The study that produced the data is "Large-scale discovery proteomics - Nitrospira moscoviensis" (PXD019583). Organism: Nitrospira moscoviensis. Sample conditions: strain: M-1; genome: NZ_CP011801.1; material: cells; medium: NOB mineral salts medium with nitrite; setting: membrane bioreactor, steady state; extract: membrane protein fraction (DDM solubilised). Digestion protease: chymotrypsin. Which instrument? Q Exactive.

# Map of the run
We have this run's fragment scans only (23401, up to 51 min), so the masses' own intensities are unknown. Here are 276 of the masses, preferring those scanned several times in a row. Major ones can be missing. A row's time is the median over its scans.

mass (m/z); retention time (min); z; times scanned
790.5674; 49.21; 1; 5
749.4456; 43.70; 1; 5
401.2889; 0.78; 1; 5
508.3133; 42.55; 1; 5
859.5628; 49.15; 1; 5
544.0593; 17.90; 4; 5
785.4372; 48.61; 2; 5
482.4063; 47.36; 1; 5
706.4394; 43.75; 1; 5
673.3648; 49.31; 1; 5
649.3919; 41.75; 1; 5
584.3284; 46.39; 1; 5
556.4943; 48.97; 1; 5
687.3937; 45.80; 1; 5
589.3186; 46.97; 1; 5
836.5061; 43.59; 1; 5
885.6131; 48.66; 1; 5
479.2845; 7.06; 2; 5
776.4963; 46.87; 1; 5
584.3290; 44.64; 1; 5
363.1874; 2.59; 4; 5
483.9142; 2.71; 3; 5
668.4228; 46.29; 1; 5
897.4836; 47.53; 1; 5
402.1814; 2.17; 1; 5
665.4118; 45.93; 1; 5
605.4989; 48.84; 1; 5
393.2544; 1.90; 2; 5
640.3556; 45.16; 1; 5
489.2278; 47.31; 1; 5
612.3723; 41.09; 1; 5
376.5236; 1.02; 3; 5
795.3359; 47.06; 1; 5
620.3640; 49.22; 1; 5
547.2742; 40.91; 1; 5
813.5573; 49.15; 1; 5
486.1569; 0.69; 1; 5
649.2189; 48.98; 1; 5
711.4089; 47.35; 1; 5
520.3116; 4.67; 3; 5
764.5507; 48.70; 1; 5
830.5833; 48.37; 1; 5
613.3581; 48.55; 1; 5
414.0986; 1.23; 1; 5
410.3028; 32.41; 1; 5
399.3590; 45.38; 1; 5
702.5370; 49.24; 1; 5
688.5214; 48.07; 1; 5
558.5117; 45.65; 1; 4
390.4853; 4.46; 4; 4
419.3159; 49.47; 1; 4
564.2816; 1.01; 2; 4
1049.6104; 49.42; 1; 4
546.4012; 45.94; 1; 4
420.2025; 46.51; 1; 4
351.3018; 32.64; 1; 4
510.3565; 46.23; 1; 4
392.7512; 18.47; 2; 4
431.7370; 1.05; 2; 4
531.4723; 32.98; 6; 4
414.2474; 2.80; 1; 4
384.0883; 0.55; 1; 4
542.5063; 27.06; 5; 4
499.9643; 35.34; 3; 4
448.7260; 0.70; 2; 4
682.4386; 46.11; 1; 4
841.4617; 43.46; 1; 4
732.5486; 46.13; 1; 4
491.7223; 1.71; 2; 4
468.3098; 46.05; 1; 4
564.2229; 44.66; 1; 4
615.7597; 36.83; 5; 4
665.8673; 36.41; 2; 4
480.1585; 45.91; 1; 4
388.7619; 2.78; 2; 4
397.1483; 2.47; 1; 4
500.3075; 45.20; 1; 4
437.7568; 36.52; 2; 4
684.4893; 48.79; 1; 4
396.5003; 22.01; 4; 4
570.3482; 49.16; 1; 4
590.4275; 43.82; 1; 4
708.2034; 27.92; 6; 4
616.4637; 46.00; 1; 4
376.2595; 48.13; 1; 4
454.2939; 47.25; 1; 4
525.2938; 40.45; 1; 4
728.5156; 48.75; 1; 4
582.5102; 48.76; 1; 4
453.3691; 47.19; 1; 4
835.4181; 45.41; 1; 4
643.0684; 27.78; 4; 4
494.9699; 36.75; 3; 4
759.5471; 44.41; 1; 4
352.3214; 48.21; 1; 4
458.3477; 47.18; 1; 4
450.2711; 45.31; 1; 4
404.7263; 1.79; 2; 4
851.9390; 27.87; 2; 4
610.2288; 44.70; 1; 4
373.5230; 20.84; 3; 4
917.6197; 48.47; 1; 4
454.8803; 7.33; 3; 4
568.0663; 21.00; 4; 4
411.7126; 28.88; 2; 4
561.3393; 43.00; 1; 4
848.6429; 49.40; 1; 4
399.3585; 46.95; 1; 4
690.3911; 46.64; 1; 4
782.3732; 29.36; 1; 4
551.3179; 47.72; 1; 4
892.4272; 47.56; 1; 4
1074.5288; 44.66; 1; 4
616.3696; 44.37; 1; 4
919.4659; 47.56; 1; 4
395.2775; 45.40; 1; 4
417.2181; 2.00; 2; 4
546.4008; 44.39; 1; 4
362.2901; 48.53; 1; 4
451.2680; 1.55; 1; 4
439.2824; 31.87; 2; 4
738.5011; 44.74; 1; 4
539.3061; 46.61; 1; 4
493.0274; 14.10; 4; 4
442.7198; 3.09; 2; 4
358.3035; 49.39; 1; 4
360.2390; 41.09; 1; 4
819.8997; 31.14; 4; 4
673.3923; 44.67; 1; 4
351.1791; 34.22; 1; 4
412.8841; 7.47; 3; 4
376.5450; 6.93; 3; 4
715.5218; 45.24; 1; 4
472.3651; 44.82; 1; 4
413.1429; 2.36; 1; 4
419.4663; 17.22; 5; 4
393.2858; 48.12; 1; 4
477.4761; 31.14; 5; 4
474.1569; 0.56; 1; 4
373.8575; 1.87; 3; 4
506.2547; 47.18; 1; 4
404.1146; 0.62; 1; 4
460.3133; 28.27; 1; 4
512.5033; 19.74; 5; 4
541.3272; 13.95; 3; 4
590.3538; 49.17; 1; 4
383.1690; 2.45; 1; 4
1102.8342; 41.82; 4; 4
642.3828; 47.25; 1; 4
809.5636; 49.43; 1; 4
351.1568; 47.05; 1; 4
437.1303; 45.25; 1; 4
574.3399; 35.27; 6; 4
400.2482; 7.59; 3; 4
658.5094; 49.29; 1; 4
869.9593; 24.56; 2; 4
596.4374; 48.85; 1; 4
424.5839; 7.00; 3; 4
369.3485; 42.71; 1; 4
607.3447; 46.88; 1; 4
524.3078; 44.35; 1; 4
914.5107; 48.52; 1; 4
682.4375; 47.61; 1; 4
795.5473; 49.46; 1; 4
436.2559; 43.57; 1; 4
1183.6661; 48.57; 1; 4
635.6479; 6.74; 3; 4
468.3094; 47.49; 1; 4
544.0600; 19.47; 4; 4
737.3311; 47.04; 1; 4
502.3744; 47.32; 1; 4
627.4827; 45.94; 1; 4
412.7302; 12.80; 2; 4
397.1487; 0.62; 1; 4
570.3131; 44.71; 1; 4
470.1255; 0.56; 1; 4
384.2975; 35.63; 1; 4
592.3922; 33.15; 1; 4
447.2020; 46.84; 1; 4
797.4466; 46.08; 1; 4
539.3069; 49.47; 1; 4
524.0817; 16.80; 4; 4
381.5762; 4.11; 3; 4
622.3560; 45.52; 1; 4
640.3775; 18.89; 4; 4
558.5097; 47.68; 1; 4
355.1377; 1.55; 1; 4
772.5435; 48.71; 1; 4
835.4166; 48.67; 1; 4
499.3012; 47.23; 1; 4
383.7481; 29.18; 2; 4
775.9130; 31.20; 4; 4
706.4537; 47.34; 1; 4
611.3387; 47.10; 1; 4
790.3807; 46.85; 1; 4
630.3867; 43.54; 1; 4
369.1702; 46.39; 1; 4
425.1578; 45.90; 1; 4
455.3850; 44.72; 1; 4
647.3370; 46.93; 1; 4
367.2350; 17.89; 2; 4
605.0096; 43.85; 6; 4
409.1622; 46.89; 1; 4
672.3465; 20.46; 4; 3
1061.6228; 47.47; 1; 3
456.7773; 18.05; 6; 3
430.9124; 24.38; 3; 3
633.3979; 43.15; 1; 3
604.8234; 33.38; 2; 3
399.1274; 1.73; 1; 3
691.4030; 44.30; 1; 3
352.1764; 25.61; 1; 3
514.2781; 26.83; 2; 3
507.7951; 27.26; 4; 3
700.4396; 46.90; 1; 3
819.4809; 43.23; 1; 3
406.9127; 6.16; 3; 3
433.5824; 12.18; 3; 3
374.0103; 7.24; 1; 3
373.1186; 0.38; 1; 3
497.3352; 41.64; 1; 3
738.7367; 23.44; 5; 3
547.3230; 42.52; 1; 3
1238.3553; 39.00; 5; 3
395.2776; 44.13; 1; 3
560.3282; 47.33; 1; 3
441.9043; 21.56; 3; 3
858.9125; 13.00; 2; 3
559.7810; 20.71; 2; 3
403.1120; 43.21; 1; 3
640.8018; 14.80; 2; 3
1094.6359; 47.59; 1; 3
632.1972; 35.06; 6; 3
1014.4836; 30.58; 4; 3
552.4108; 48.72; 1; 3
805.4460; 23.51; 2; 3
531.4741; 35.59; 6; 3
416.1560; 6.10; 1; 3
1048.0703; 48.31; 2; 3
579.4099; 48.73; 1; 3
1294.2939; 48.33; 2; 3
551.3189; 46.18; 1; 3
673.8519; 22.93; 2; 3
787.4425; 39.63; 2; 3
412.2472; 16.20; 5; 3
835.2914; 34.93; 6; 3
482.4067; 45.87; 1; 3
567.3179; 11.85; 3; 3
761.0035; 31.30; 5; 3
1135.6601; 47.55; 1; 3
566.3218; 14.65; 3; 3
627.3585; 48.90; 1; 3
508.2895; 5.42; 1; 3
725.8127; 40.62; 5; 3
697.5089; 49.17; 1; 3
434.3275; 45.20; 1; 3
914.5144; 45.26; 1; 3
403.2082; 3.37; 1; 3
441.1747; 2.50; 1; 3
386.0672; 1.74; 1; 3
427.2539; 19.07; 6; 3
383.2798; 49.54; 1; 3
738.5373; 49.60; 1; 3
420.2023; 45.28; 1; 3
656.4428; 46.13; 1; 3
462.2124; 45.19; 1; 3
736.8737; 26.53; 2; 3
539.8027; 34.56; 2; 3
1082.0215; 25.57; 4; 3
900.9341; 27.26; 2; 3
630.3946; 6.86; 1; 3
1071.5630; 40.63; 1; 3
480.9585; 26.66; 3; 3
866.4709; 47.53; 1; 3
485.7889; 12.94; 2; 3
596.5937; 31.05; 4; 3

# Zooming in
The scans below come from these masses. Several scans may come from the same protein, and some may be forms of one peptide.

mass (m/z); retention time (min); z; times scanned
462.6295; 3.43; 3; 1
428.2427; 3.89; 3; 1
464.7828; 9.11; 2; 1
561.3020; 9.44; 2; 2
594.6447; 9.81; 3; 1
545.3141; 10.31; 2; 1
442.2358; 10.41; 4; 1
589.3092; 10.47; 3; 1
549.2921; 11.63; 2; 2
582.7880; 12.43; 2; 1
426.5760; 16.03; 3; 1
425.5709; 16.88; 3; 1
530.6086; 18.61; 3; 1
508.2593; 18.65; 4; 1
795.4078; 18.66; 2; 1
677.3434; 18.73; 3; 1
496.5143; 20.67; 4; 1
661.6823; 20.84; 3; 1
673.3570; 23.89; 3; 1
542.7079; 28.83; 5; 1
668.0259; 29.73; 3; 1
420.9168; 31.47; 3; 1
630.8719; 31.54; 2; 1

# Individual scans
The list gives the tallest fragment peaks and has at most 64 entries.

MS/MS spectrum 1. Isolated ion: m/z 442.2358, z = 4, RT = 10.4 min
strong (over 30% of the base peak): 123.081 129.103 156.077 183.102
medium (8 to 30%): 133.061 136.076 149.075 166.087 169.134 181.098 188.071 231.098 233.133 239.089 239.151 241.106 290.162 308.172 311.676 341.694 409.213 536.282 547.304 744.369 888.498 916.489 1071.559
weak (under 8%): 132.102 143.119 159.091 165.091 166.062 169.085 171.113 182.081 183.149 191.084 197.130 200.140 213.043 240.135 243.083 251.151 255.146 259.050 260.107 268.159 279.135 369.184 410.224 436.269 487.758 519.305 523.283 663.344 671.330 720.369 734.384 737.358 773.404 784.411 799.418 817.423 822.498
Annotation: 136.076 = imm Y; 156.077 = y1; 243.083 = b2-NH3; 255.146 = y2; 260.107 = b2; 308.172 = int(GIH); 436.269 = int(KGIH); 487.758 = y8^2; 536.282 = y9^2; 1071.559 = y9
Proposed sequence: MQKGIHPVYREATVH (good, 90%)
From: Large ribosomal subunit protein bL31 (rpmE, A0A0K2G8I7)

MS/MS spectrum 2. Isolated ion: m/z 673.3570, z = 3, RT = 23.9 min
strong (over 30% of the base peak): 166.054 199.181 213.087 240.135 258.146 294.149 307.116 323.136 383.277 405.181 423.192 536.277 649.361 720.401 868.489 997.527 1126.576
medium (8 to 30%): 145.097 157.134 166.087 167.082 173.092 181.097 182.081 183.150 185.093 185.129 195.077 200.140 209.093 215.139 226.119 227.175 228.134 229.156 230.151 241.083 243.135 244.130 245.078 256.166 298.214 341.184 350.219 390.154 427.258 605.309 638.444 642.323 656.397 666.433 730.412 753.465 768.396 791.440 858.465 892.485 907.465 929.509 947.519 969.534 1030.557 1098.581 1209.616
Annotation: 145.097 = int(TA-CO); 157.134 = int(AL-CO); 166.054 = y1; 167.082 = int(PS-H2O); 173.092 = int(TA); 185.093 = int(PS); 185.129 = int(AL); 199.181 = a2; 215.139 = int(IE-CO); 226.119 = int(TAA-H2O); 227.175 = b2; 230.151 = y2-CH4SO; 240.135 = int(EK-H2O); 243.135 = int(IE); 244.130 = int(TAA); 245.078 = int(DE); 256.166 = int(AAL); 258.146 = int(EK); 294.149 = y2; 298.214 = int(ALI); 383.277 = b3; 405.181 = y3-H2O; 423.192 = y3; 427.258 = int(ALIE); 536.277 = y4; 605.309 = b11-H2O^2; 649.361 = y5; 656.397 = y6-CH4SO; 666.433 = b6; 720.401 = y6; 753.465 = b7; 791.440 = y7; 868.489 = b8; 892.485 = y8; 969.534 = a9; 997.527 = b9; 1098.581 = a10; 1126.576 = b10; 1209.616 = b11-H2O
Proposed sequence: IIRPSVSDEETAALIEKM(ox) (firm, 99%)
From: Small ribosomal subunit protein bS6 (rpsF, A0A0K2G8Z5)

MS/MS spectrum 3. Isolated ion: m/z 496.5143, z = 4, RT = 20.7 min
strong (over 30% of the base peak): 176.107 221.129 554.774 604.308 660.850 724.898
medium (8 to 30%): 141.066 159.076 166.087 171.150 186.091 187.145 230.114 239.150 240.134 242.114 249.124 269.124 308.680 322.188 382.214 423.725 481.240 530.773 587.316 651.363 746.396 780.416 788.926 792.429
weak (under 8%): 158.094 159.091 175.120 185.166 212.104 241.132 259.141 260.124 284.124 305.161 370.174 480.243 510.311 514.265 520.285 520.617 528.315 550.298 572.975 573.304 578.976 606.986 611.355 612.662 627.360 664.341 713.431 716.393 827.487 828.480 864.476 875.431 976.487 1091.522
Annotation: 141.066 = int(TG-H2O); 159.076 = int(TG); 166.087 = y1; 212.104 = int(TQ-H2O); 221.129 = a2; 230.114 = int(TQ); 242.114 = int(TGT-H2O); 249.124 = b2; 260.124 = int(TGT); 305.161 = y2-NH3; 322.188 = y2; 382.214 = y6^2; 550.298 = y4; 554.774 = y9^2; 578.976 = y15^3; 604.308 = y10^2; 612.662 = y16^3; 660.850 = y11^2; 724.898 = y12^2; 746.396 = y6-NH3; 780.416 = y13-NH3^2; 788.926 = y13^2; 875.431 = y7-NH3; 976.487 = y8-NH3; 1091.522 = y9-NH3
Proposed sequence: FTGTQKIVDTEGRVERF (firm, 99%)
From: Large ribosomal subunit protein bL31 (rpmE, A0A0K2G8I7)

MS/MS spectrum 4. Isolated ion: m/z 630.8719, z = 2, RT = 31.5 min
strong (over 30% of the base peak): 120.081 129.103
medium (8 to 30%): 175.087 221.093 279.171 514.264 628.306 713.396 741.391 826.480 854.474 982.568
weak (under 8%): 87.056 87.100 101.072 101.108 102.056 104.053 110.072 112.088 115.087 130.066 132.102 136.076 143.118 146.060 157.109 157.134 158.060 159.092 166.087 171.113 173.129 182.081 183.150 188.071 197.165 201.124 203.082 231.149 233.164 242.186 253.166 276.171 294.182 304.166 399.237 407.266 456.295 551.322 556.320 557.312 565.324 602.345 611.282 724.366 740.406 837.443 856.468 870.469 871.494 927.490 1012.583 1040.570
Annotation: 87.056 = imm N; 101.108 = imm K; 102.056 = imm E; 112.088 = imm R-NH3; 120.081 = imm F; 132.102 = y1; 253.166 = b2-NH3; 279.171 = y2; 399.237 = b3; 407.266 = y3; 514.264 = b4; 556.320 = b9-H2O^2; 565.324 = b9^2; 611.282 = b5-NH3; 628.306 = b5; 713.396 = a6; 724.366 = b6-NH3; 741.391 = b6; 826.480 = a7; 837.443 = b7-NH3; 854.474 = b7; 982.568 = b8
Proposed sequence: RLEDNIIKFL (firm, 99%)
From: Small ribosomal subunit protein bS6 (rpsF, A0A0K2G8Z5)

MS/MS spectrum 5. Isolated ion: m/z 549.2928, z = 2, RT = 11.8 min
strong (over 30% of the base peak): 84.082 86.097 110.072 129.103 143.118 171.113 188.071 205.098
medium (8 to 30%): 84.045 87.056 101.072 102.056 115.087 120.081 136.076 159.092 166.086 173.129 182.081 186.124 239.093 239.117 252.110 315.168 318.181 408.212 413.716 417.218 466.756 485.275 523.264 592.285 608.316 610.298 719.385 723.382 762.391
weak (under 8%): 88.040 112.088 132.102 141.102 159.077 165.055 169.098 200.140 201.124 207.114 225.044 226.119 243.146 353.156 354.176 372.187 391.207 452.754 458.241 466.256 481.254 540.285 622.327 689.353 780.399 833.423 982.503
Annotation: 84.045 = imm E-H2O; 84.082 = imm K-NH3; 86.097 = imm L/I; 87.056 = imm N; 102.056 = imm E; 110.072 = imm H; 143.118 = a2; 159.092 = imm W; 171.113 = b2; 205.098 = y1; 318.181 = y2; 353.156 = int(THN); 354.176 = int(NKE-H2O); 372.187 = int(NKE); 391.207 = b4-H2O; 413.716 = y6^2; 481.254 = int(THNK); 485.275 = int(NKEL); 523.264 = b5; 540.285 = precursor-H2O^2; 762.391 = b7-H2O; 780.399 = b7
Proposed sequence: AVTHNKELW (firm, 99%)
From: Lipoprotein (NITMOv2_4118, A0A0K2GHS3)

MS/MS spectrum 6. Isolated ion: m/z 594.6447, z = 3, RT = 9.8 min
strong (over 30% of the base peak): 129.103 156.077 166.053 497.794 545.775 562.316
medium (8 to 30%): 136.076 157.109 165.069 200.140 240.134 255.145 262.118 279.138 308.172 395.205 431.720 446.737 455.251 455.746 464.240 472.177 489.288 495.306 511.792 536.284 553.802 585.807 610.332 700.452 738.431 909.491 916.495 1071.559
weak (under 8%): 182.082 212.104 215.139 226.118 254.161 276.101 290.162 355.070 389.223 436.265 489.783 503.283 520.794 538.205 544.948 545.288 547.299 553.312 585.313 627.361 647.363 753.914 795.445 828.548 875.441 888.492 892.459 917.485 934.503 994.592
Against scan 1, the neutral mass is about 16.00 Da heavier. The peaks in common include that scan's y1, y2, y9 and y9^2. Shifted by that mass: that scan's b2 to 276.101.
Annotation: 136.076 = imm Y; 156.077 = y1; 212.104 = b2-CH4SO; 255.145 = y2; 276.101 = b2; 279.138 = b5-NH3^2; 308.172 = int(GIH); 436.265 = int(KGIH); 536.284 = y9^2; 647.363 = b6-CH4SO; 753.914 = y13^2; 875.441 = y7; 1071.559 = y9
Proposed sequence: M(ox)QKGIHPVYREATVH (good, 90%)
From: Large ribosomal subunit protein bL31 (rpmE, A0A0K2G8I7)

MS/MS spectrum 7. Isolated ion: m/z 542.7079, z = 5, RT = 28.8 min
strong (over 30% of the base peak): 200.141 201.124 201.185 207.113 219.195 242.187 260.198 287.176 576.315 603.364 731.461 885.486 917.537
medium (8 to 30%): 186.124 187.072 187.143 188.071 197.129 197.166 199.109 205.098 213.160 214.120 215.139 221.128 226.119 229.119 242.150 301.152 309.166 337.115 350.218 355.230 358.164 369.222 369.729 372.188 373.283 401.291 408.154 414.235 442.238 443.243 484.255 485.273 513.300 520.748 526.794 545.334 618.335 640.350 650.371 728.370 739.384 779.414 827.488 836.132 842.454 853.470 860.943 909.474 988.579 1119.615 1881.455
Annotation: -
Proposed sequence: none found

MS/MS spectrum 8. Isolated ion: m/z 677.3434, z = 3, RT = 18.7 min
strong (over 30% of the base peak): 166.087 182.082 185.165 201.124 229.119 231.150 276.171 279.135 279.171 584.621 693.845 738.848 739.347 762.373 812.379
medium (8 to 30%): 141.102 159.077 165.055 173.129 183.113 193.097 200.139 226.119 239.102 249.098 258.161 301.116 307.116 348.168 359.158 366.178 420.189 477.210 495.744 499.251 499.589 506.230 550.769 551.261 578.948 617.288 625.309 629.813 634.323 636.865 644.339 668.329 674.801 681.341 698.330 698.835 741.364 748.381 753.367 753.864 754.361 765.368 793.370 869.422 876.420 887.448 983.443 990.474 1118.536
Annotation: 166.087 = y1; 258.161 = b2-H2O; 276.171 = b2; 279.171 = y2; 359.158 = int(KDD); 366.178 = int(HLD); 617.288 = b5-NH3; 625.309 = int(PQRDQ); 629.813 = b10^2; 634.323 = b5; 644.339 = y5; 693.845 = b11^2; 753.367 = b12-H2O^2; 753.864 = b12-NH3^2; 754.361 = b12-NH3^2 13C; 762.373 = b6; 869.422 = y7-H2O; 876.420 = b14^2
Proposed sequence: KFKDDQPQRDQHLDLF (good, 90%)
From: Lipoprotein (NITMOv2_4118, A0A0K2GHS3)

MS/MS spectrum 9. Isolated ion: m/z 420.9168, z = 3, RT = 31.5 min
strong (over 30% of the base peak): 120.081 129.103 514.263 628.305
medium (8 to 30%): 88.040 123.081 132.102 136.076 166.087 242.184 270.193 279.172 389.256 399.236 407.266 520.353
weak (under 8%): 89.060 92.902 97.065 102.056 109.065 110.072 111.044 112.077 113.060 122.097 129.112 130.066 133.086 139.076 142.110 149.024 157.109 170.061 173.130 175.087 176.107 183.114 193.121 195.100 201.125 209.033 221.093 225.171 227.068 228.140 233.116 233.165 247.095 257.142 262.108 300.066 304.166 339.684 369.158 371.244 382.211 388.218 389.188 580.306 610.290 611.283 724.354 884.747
The same neutral mass as scan 4, at another charge and at about the same time. Shared peaks include that scan's b3, b4, b5, y1, y2 and y3.
Annotation: 88.040 = imm D; 102.056 = imm E; 120.081 = imm F; 129.112 = a1; 132.102 = y1; 270.193 = b2; 279.172 = y2; 371.244 = a3; 382.211 = b3-NH3; 389.256 = y3-H2O; 399.236 = b3; 407.266 = y3; 514.263 = b4; 520.353 = y4; 610.290 = b5-H2O; 611.283 = b5-NH3; 628.305 = b5
Proposed sequence: RLEDNIIKFL (firm, 99%)
From: Small ribosomal subunit protein bS6 (rpsF, A0A0K2G8Z5)

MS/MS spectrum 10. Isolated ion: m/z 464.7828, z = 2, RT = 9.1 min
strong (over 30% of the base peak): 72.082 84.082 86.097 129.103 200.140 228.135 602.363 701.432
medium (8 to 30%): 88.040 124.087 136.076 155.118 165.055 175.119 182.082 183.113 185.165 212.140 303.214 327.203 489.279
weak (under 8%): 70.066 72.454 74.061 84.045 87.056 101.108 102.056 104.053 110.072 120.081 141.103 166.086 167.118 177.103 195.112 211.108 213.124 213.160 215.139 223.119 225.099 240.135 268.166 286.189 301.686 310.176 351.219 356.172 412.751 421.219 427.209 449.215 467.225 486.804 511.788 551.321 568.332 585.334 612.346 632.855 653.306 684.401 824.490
Annotation: 72.082 = imm V; 84.045 = imm E-H2O; 84.082 = imm K-NH3; 86.097 = imm L/I; 87.056 = a1; 101.108 = imm K; 102.056 = imm E; 175.119 = y1; 185.165 = int(LV-CO); 200.140 = a2; 211.108 = b2-NH3; 213.160 = int(LV); 228.135 = b2; 286.189 = y2-NH3; 301.686 = y5^2; 303.214 = y2; 310.176 = b3-NH3; 327.203 = b3; 351.219 = y6^2; 489.279 = y4; 585.334 = y5-NH3; 602.363 = y5; 684.401 = y6-NH3; 701.432 = y6
Proposed sequence: NLVLGEKR (good, 90%)

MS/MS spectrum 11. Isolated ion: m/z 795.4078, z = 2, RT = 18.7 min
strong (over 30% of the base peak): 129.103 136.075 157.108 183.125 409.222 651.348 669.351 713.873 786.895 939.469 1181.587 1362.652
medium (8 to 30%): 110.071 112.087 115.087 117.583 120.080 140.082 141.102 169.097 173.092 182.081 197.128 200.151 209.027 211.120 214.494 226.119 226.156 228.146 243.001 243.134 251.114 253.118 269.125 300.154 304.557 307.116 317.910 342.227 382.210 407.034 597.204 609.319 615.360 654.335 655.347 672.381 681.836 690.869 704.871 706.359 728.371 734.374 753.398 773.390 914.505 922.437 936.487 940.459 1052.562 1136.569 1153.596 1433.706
Annotation: 112.087 = imm R-NH3; 136.075 = imm Y; 141.102 = int(AP-CO); 169.097 = int(AP); 182.081 = y1; 200.151 = a2; 211.120 = b2-NH3; 228.146 = b2; 243.134 = int(EL); 253.118 = y2; 300.154 = int(GEL); 409.222 = y3; 651.348 = y5; 654.335 = b6; 669.351 = b12^2; 681.836 = y12^2; 704.871 = b13^2; 753.398 = b7; 786.895 = precursor-NH3^2; 922.437 = b9-NH3; 936.487 = y8; 939.469 = b9; 1052.562 = b10; 1153.596 = a11; 1181.587 = b11; 1362.652 = y12; 1433.706 = y13
Proposed sequence: RAPNNTVGELERAY (firm, 99%)
From: Small ribosomal subunit protein bS6 (rpsF, A0A0K2G8Z5)

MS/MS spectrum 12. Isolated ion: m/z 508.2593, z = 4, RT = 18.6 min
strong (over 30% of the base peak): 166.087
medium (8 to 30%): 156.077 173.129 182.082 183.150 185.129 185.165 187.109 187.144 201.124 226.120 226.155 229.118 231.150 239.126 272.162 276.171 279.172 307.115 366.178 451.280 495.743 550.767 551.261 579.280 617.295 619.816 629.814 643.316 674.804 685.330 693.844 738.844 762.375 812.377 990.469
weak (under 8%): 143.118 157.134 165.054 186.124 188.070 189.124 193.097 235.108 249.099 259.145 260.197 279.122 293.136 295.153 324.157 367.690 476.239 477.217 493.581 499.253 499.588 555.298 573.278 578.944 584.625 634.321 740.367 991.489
The same neutral mass as scan 8, at another charge and at about the same time. The peaks in common include scan 8's b2, b5, b6, b10^2, b11^2, y1 and y2.
Annotation: 166.087 = y1; 259.145 = b2-NH3; 276.171 = b2; 279.172 = y2; 366.178 = int(HLD); 476.239 = y15^4; 584.625 = b14^3; 617.295 = b5-NH3; 629.814 = b10^2; 634.321 = b5; 685.330 = b11-NH3^2; 693.844 = b11^2; 762.375 = b6
Proposed sequence: KFKDDQPQRDQHLDLF (good, 90%)
From: Lipoprotein (NITMOv2_4118, A0A0K2GHS3)

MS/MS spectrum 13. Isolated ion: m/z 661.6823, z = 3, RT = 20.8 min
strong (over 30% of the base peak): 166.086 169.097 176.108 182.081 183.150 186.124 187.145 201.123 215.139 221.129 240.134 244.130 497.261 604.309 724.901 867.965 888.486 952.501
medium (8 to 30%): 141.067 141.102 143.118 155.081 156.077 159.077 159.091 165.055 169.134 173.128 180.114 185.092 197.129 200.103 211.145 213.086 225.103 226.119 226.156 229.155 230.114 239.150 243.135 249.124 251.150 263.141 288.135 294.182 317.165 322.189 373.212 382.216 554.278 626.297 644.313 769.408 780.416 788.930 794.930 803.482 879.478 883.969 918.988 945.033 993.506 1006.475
The same neutral mass as scan 3, in a different charge state and at about the same time. The peaks in common include scan 3's b2, y1, y2, y6^2, y10^2, y12^2 and y13^2.
Annotation: 166.086 = y1; 221.129 = a2; 226.119 = y3^2; 249.124 = b2; 288.135 = b3-H2O; 322.189 = y2; 373.212 = y6-H2O^2; 382.216 = y6^2; 497.261 = y8^2; 604.309 = y10^2; 724.901 = y12^2; 780.416 = y13-NH3^2; 788.930 = y13^2; 867.965 = y15^2; 993.506 = y8
Proposed sequence: FTGTQKIVDTEGRVERF (firm, 99%)
From: Large ribosomal subunit protein bL31 (rpmE, A0A0K2G8I7)

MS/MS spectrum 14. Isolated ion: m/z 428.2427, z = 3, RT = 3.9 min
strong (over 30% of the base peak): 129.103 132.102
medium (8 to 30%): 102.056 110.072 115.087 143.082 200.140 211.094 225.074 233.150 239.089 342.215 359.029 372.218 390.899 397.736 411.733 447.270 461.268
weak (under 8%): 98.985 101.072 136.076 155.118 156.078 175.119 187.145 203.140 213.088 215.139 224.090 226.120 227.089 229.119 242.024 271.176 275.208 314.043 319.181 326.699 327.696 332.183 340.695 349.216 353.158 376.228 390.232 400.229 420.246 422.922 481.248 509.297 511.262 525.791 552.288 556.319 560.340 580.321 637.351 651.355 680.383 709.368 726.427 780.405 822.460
Annotation: 102.056 = imm E; 110.072 = imm H; 115.087 = a2; 132.102 = y1; 143.082 = b2; 215.139 = y2-H2O; 233.150 = y2; 271.176 = b3; 342.215 = b4; 353.158 = int(GASH); 411.733 = b9^2; 525.791 = b11^2; 822.460 = b9
Proposed sequence: AAKAKGASHVETL (good, 95%)
From: Lipoprotein (NITMOv2_4118, A0A0K2GHS3)

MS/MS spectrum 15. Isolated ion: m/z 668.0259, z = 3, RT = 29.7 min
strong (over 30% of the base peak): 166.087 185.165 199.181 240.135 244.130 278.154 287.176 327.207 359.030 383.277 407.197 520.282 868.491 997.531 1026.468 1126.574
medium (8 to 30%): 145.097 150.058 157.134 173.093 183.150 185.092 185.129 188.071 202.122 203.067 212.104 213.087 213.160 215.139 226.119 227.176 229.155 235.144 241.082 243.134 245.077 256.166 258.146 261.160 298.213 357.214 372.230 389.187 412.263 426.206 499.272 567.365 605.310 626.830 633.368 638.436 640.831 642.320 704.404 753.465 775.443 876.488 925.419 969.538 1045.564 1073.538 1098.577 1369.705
Compared with scan 2, the neutral mass is about 15.99 Da lighter. Shared peaks include that scan's b2, b3, b7, b8, b9 and b10. Moved by the same mass: that scan's y1 to 150.058, y2 to 278.154, y3 to 407.197, y4 to 520.282, y5 to 633.368.
Annotation: 150.058 = y1; 199.181 = a2; 226.119 = int(TAA-H2O); 227.176 = b2; 244.130 = int(TAA); 256.166 = int(AAL); 278.154 = y2; 298.213 = int(ALI); 357.214 = int(TAAL); 383.277 = b3; 389.187 = y3-H2O; 407.197 = y3; 499.272 = b9^2; 520.282 = y4; 567.365 = b5; 605.310 = b11-H2O^2; 633.368 = y5; 640.831 = b12-H2O^2; 704.404 = y6; 753.465 = b7; 775.443 = y7; 868.491 = b8; 876.488 = y8; 969.538 = a9; 997.531 = b9; 1098.577 = a10; 1126.574 = b10; 1369.705 = b13
Proposed sequence: IIRPSVSDEETAALIEKM (firm, 99%)
From: Small ribosomal subunit protein bS6 (rpsF, A0A0K2G8Z5)

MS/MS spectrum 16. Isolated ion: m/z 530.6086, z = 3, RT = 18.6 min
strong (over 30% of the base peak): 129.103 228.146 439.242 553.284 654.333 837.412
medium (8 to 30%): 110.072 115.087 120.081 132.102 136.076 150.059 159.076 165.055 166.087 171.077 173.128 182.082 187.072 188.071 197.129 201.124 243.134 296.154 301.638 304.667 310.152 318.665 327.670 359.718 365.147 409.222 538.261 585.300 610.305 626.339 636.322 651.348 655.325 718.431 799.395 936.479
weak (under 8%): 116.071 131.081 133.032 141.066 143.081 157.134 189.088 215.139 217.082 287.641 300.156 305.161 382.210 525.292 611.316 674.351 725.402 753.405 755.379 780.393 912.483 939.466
The same neutral mass as scan 11, at another charge and at about the same time. Recurring here: scan 11's b2, b6, b7, b9, y1, y3, y5 and y8.
Annotation: 136.076 = imm Y; 159.076 = int(GE-CO); 173.128 = int(TV-CO); 182.082 = y1; 187.072 = int(GE); 201.124 = int(TV); 215.139 = int(EL-CO); 228.146 = b2; 243.134 = int(EL); 300.156 = int(GEL); 318.665 = b6-H2O^2; 327.670 = b6^2; 409.222 = y3; 439.242 = b4; 525.292 = a5; 538.261 = y4; 553.284 = b5; 626.339 = a6; 636.322 = b6-H2O; 651.348 = y5; 654.333 = b6; 725.402 = a7; 753.405 = b7; 780.393 = y6; 837.412 = y7; 936.479 = y8; 939.466 = b9
Proposed sequence: RAPNNTVGELERAY (firm, 99%)
From: Small ribosomal subunit protein bS6 (rpsF, A0A0K2G8Z5)

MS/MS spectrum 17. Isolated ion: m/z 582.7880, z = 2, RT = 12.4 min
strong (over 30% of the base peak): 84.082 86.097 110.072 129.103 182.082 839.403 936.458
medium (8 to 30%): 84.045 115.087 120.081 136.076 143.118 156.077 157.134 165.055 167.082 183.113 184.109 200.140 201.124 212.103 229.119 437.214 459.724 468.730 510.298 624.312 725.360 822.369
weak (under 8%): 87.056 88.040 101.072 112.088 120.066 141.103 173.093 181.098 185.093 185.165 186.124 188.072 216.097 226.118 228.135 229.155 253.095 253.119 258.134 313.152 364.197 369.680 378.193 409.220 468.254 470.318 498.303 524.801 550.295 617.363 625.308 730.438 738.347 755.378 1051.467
Annotation: 86.097 = imm L/I; 87.056 = imm N; 88.040 = imm D; 112.088 = imm R-NH3; 136.076 = imm Y; 173.093 = int(TA); 182.082 = y1; 184.109 = int(PN-CO); 201.124 = a2; 212.103 = int(PN); 216.097 = int(NT); 229.119 = b2; 253.119 = y2; 313.152 = int(PNT); 459.724 = y8-H2O^2; 468.730 = y8^2; 624.312 = y5; 725.360 = y6; 822.369 = y7-NH3; 839.403 = y7; 936.458 = y8
Proposed sequence: LDPNTNRTAY (firm, 99%)
From: Putative Lipoprotein, TraT related (NITMOv2_4832, A0A0K2GJR9)

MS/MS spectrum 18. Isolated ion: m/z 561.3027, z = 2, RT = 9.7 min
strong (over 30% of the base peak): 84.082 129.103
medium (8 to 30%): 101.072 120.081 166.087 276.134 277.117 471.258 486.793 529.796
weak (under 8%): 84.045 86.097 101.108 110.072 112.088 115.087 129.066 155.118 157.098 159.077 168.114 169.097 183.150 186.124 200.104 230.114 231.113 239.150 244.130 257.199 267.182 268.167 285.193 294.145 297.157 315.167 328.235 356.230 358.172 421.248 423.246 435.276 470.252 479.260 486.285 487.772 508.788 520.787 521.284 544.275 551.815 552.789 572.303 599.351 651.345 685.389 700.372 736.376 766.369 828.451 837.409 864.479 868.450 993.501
Annotation: 84.045 = imm Q-NH3; 84.082 = imm K-NH3; 101.072 = imm Q; 101.108 = a1; 120.081 = imm F; 166.087 = y1; 168.114 = b2-H2O; 169.097 = b2-NH3; 186.124 = b2; 230.114 = int(TGA); 257.199 = a3; 267.182 = b3-H2O; 268.167 = b3-NH3; 276.134 = y2-H2O; 277.117 = y2-NH3; 285.193 = b3; 294.145 = y2; 315.167 = int(ADK); 328.235 = a4; 356.230 = b4; 358.172 = int(TGAQ); 470.252 = b10-NH3^2; 471.258 = b5; 552.789 = precursor-NH3^2; 599.351 = b6; 651.345 = y6; 766.369 = y7; 828.451 = b9; 837.409 = y8; 993.501 = y10
Proposed sequence: KGVADKTGAQF (firm, 99%)
From: Small ribosomal subunit protein bS6 (rpsF, A0A0K2G8Z5)

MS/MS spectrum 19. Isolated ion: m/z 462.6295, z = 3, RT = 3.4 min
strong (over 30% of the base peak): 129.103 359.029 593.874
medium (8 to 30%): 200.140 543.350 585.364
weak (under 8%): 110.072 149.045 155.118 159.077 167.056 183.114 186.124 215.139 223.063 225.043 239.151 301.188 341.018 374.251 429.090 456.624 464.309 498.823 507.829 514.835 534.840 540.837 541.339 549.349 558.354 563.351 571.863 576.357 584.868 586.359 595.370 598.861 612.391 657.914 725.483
Annotation: 183.114 = b2-NH3; 200.140 = b2; 301.188 = b3; 374.251 = y3; 456.624 = precursor-H2O^3; 464.309 = y8^2; 514.835 = y9^2; 534.840 = y10-NH3^2; 543.350 = y10^2; 576.357 = b11-NH3^2; 584.868 = b11^2; 585.364 = y11-NH3^2; 593.874 = y11^2; 612.391 = y5-NH3; 657.914 = y12^2; 725.483 = y6-NH3
Proposed sequence: AKTGTGKIVRRKA (firm, 99%)
From: Large ribosomal subunit protein bL35 (rpmI, A0A0K2G751)

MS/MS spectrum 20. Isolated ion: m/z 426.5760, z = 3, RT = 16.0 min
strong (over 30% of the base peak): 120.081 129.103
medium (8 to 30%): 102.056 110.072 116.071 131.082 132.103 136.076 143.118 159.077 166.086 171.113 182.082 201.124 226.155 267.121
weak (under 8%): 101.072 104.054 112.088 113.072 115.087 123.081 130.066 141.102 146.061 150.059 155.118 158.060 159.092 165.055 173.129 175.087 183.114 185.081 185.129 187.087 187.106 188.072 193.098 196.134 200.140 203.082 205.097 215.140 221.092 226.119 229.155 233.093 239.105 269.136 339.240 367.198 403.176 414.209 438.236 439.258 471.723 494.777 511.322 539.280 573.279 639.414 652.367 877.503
Annotation: 102.056 = imm E; 131.082 = a2; 136.076 = imm Y; 159.077 = b2; 182.082 = y1; 221.092 = y2-H2O; 239.105 = y2; 367.198 = y3; 438.236 = y4; 439.258 = y8^2; 494.777 = y9-H2O^2; 539.280 = y5; 652.367 = y6; 877.503 = y8
Proposed sequence: TGIEPKLTAKGY (firm, 99%)
From: Putative Lipoprotein, TraT related (NITMOv2_4832, A0A0K2GJR9)

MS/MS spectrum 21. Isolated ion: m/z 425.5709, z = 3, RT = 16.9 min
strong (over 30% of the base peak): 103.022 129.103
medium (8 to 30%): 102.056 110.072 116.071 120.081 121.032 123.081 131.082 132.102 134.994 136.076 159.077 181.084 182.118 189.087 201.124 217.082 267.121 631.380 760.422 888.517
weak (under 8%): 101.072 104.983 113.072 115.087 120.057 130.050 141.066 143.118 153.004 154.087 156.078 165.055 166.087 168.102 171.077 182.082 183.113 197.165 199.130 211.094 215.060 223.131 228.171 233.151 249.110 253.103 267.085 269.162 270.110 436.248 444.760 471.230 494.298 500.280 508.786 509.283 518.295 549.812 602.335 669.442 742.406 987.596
Annotation: 102.056 = imm E; 131.082 = a2; 132.102 = y1; 141.066 = b2-H2O; 159.077 = b2; 233.151 = y2; 270.110 = b3-H2O; 436.248 = y7-NH3^2; 444.760 = y7^2; 494.298 = y8^2; 500.280 = y4-H2O; 518.295 = y4; 549.812 = y9-H2O^2; 602.335 = y10^2; 631.380 = y5; 742.406 = y6-H2O; 760.422 = y6; 888.517 = y7
Proposed sequence: ASEVKELRETL (firm, 99%)
From: Lipoprotein (NITMOv2_4118, A0A0K2GHS3)

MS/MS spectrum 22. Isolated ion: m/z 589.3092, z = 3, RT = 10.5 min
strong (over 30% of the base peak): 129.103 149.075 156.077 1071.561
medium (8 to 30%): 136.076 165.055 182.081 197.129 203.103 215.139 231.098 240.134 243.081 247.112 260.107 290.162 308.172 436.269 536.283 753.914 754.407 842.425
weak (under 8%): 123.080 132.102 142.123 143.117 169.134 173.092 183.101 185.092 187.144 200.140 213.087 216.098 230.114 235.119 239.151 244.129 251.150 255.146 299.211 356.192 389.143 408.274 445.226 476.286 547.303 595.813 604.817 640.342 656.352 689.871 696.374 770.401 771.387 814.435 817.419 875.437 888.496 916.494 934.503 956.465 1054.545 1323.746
Same neutral mass as scan 1, in a different charge state and at about the same time. Shared peaks include that scan's b2, y1, y2, y9 and y9^2.
Annotation: 136.076 = imm Y; 156.077 = y1; 243.081 = b2-NH3; 255.146 = y2; 260.107 = b2; 299.211 = int(KGI); 308.172 = int(GIH); 356.192 = y3; 436.269 = int(KGIH); 445.226 = b4; 536.283 = y9^2; 595.813 = y10-H2O^2; 604.817 = y10^2; 689.871 = y12^2; 753.914 = y13^2; 875.437 = y7; 1054.545 = b9; 1071.561 = y9
Proposed sequence: MQKGIHPVYREATVH (firm, 99%)
From: Large ribosomal subunit protein bL31 (rpmE, A0A0K2G8I7)

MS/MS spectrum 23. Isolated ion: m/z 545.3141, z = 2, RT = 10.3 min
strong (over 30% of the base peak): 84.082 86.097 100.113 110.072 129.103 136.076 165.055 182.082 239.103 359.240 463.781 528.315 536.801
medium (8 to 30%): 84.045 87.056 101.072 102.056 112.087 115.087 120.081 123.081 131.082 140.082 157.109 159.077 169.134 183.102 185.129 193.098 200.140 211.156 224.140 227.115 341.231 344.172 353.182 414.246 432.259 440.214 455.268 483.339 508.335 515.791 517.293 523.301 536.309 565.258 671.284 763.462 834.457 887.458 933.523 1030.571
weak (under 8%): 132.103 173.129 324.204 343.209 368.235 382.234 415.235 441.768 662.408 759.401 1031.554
Annotation: 86.097 = imm L/I; 112.087 = imm R-NH3; 136.076 = imm Y; 182.082 = y1; 239.103 = y2; 382.234 = b7-NH3^2; 508.335 = b4-NH3; 536.309 = precursor-H2O^2; 536.801 = precursor-NH3^2; 565.258 = y6; 662.408 = b6-NH3; 763.462 = b7-NH3; 834.457 = y8; 933.523 = y9
Proposed sequence: RVIRPGTAGY (firm, 99%)
From: Arginine biosynthesis bifunctional protein ArgJ (argJ, A0A0K2GBD1)

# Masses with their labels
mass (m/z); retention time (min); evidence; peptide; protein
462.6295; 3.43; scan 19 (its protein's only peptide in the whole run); AKTGTGKIVRRKA; rpmI (rests on one peptide)
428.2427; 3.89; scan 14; AAKAKGASHVETL; Lipoprotein (A0A0K2GHS3)
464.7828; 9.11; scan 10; NLVLGEKR; -
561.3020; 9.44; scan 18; KGVADKTGAQF; rpsF
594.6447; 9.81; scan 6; M(ox)QKGIHPVYREATVH; rpmE
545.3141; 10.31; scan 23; RVIRPGTAGY; argJ
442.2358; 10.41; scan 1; MQKGIHPVYREATVH; rpmE
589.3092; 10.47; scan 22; MQKGIHPVYREATVH; rpmE
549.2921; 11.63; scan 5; AVTHNKELW; Lipoprotein (A0A0K2GHS3)
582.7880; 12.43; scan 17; LDPNTNRTAY; Putative Lipoprotein, TraT related (A0A0K2GJR9)
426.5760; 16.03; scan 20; TGIEPKLTAKGY; Putative Lipoprotein, TraT related (A0A0K2GJR9)
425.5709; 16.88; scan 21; ASEVKELRETL; Lipoprotein (A0A0K2GHS3)
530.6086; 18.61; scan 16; RAPNNTVGELERAY; rpsF
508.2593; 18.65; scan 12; KFKDDQPQRDQHLDLF; Lipoprotein (A0A0K2GHS3)
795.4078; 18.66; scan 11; RAPNNTVGELERAY; rpsF
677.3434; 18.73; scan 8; KFKDDQPQRDQHLDLF; Lipoprotein (A0A0K2GHS3)
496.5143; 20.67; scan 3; FTGTQKIVDTEGRVERF; rpmE
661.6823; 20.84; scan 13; FTGTQKIVDTEGRVERF; rpmE
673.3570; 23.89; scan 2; IIRPSVSDEETAALIEKM(ox); rpsF
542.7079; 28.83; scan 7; unlabelled; -
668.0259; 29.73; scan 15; IIRPSVSDEETAALIEKM; rpsF
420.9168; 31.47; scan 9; RLEDNIIKFL; rpsF
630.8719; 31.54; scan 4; RLEDNIIKFL; rpsF

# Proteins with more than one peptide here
- Scans 1, 3, 6, 13 and 22: 2 peptides of Large ribosomal subunit protein bL31 (rpmE, A0A0K2G8I7). These scans cover residues 1-15 and 43-59 of its 68 residues.
- Scans 2, 4, 9, 11, 15, 16 and 18: 4 peptides of Small ribosomal subunit protein bS6 (rpsF, A0A0K2G8Z5). These scans cover residues 9-37 and 66-89 of its 115 residues.
- Scans 5, 8, 12, 14 and 21: 4 peptides of Lipoprotein (NITMOv2_4118, A0A0K2GHS3). These scans cover residues 32-44, 98-106 and 114-140 of its 144 residues.
- Scans 17 and 20: 2 peptides of Putative Lipoprotein, TraT related (NITMOv2_4832, A0A0K2GJR9). These scans cover residues 31-40 and 55-66 of its 225 residues.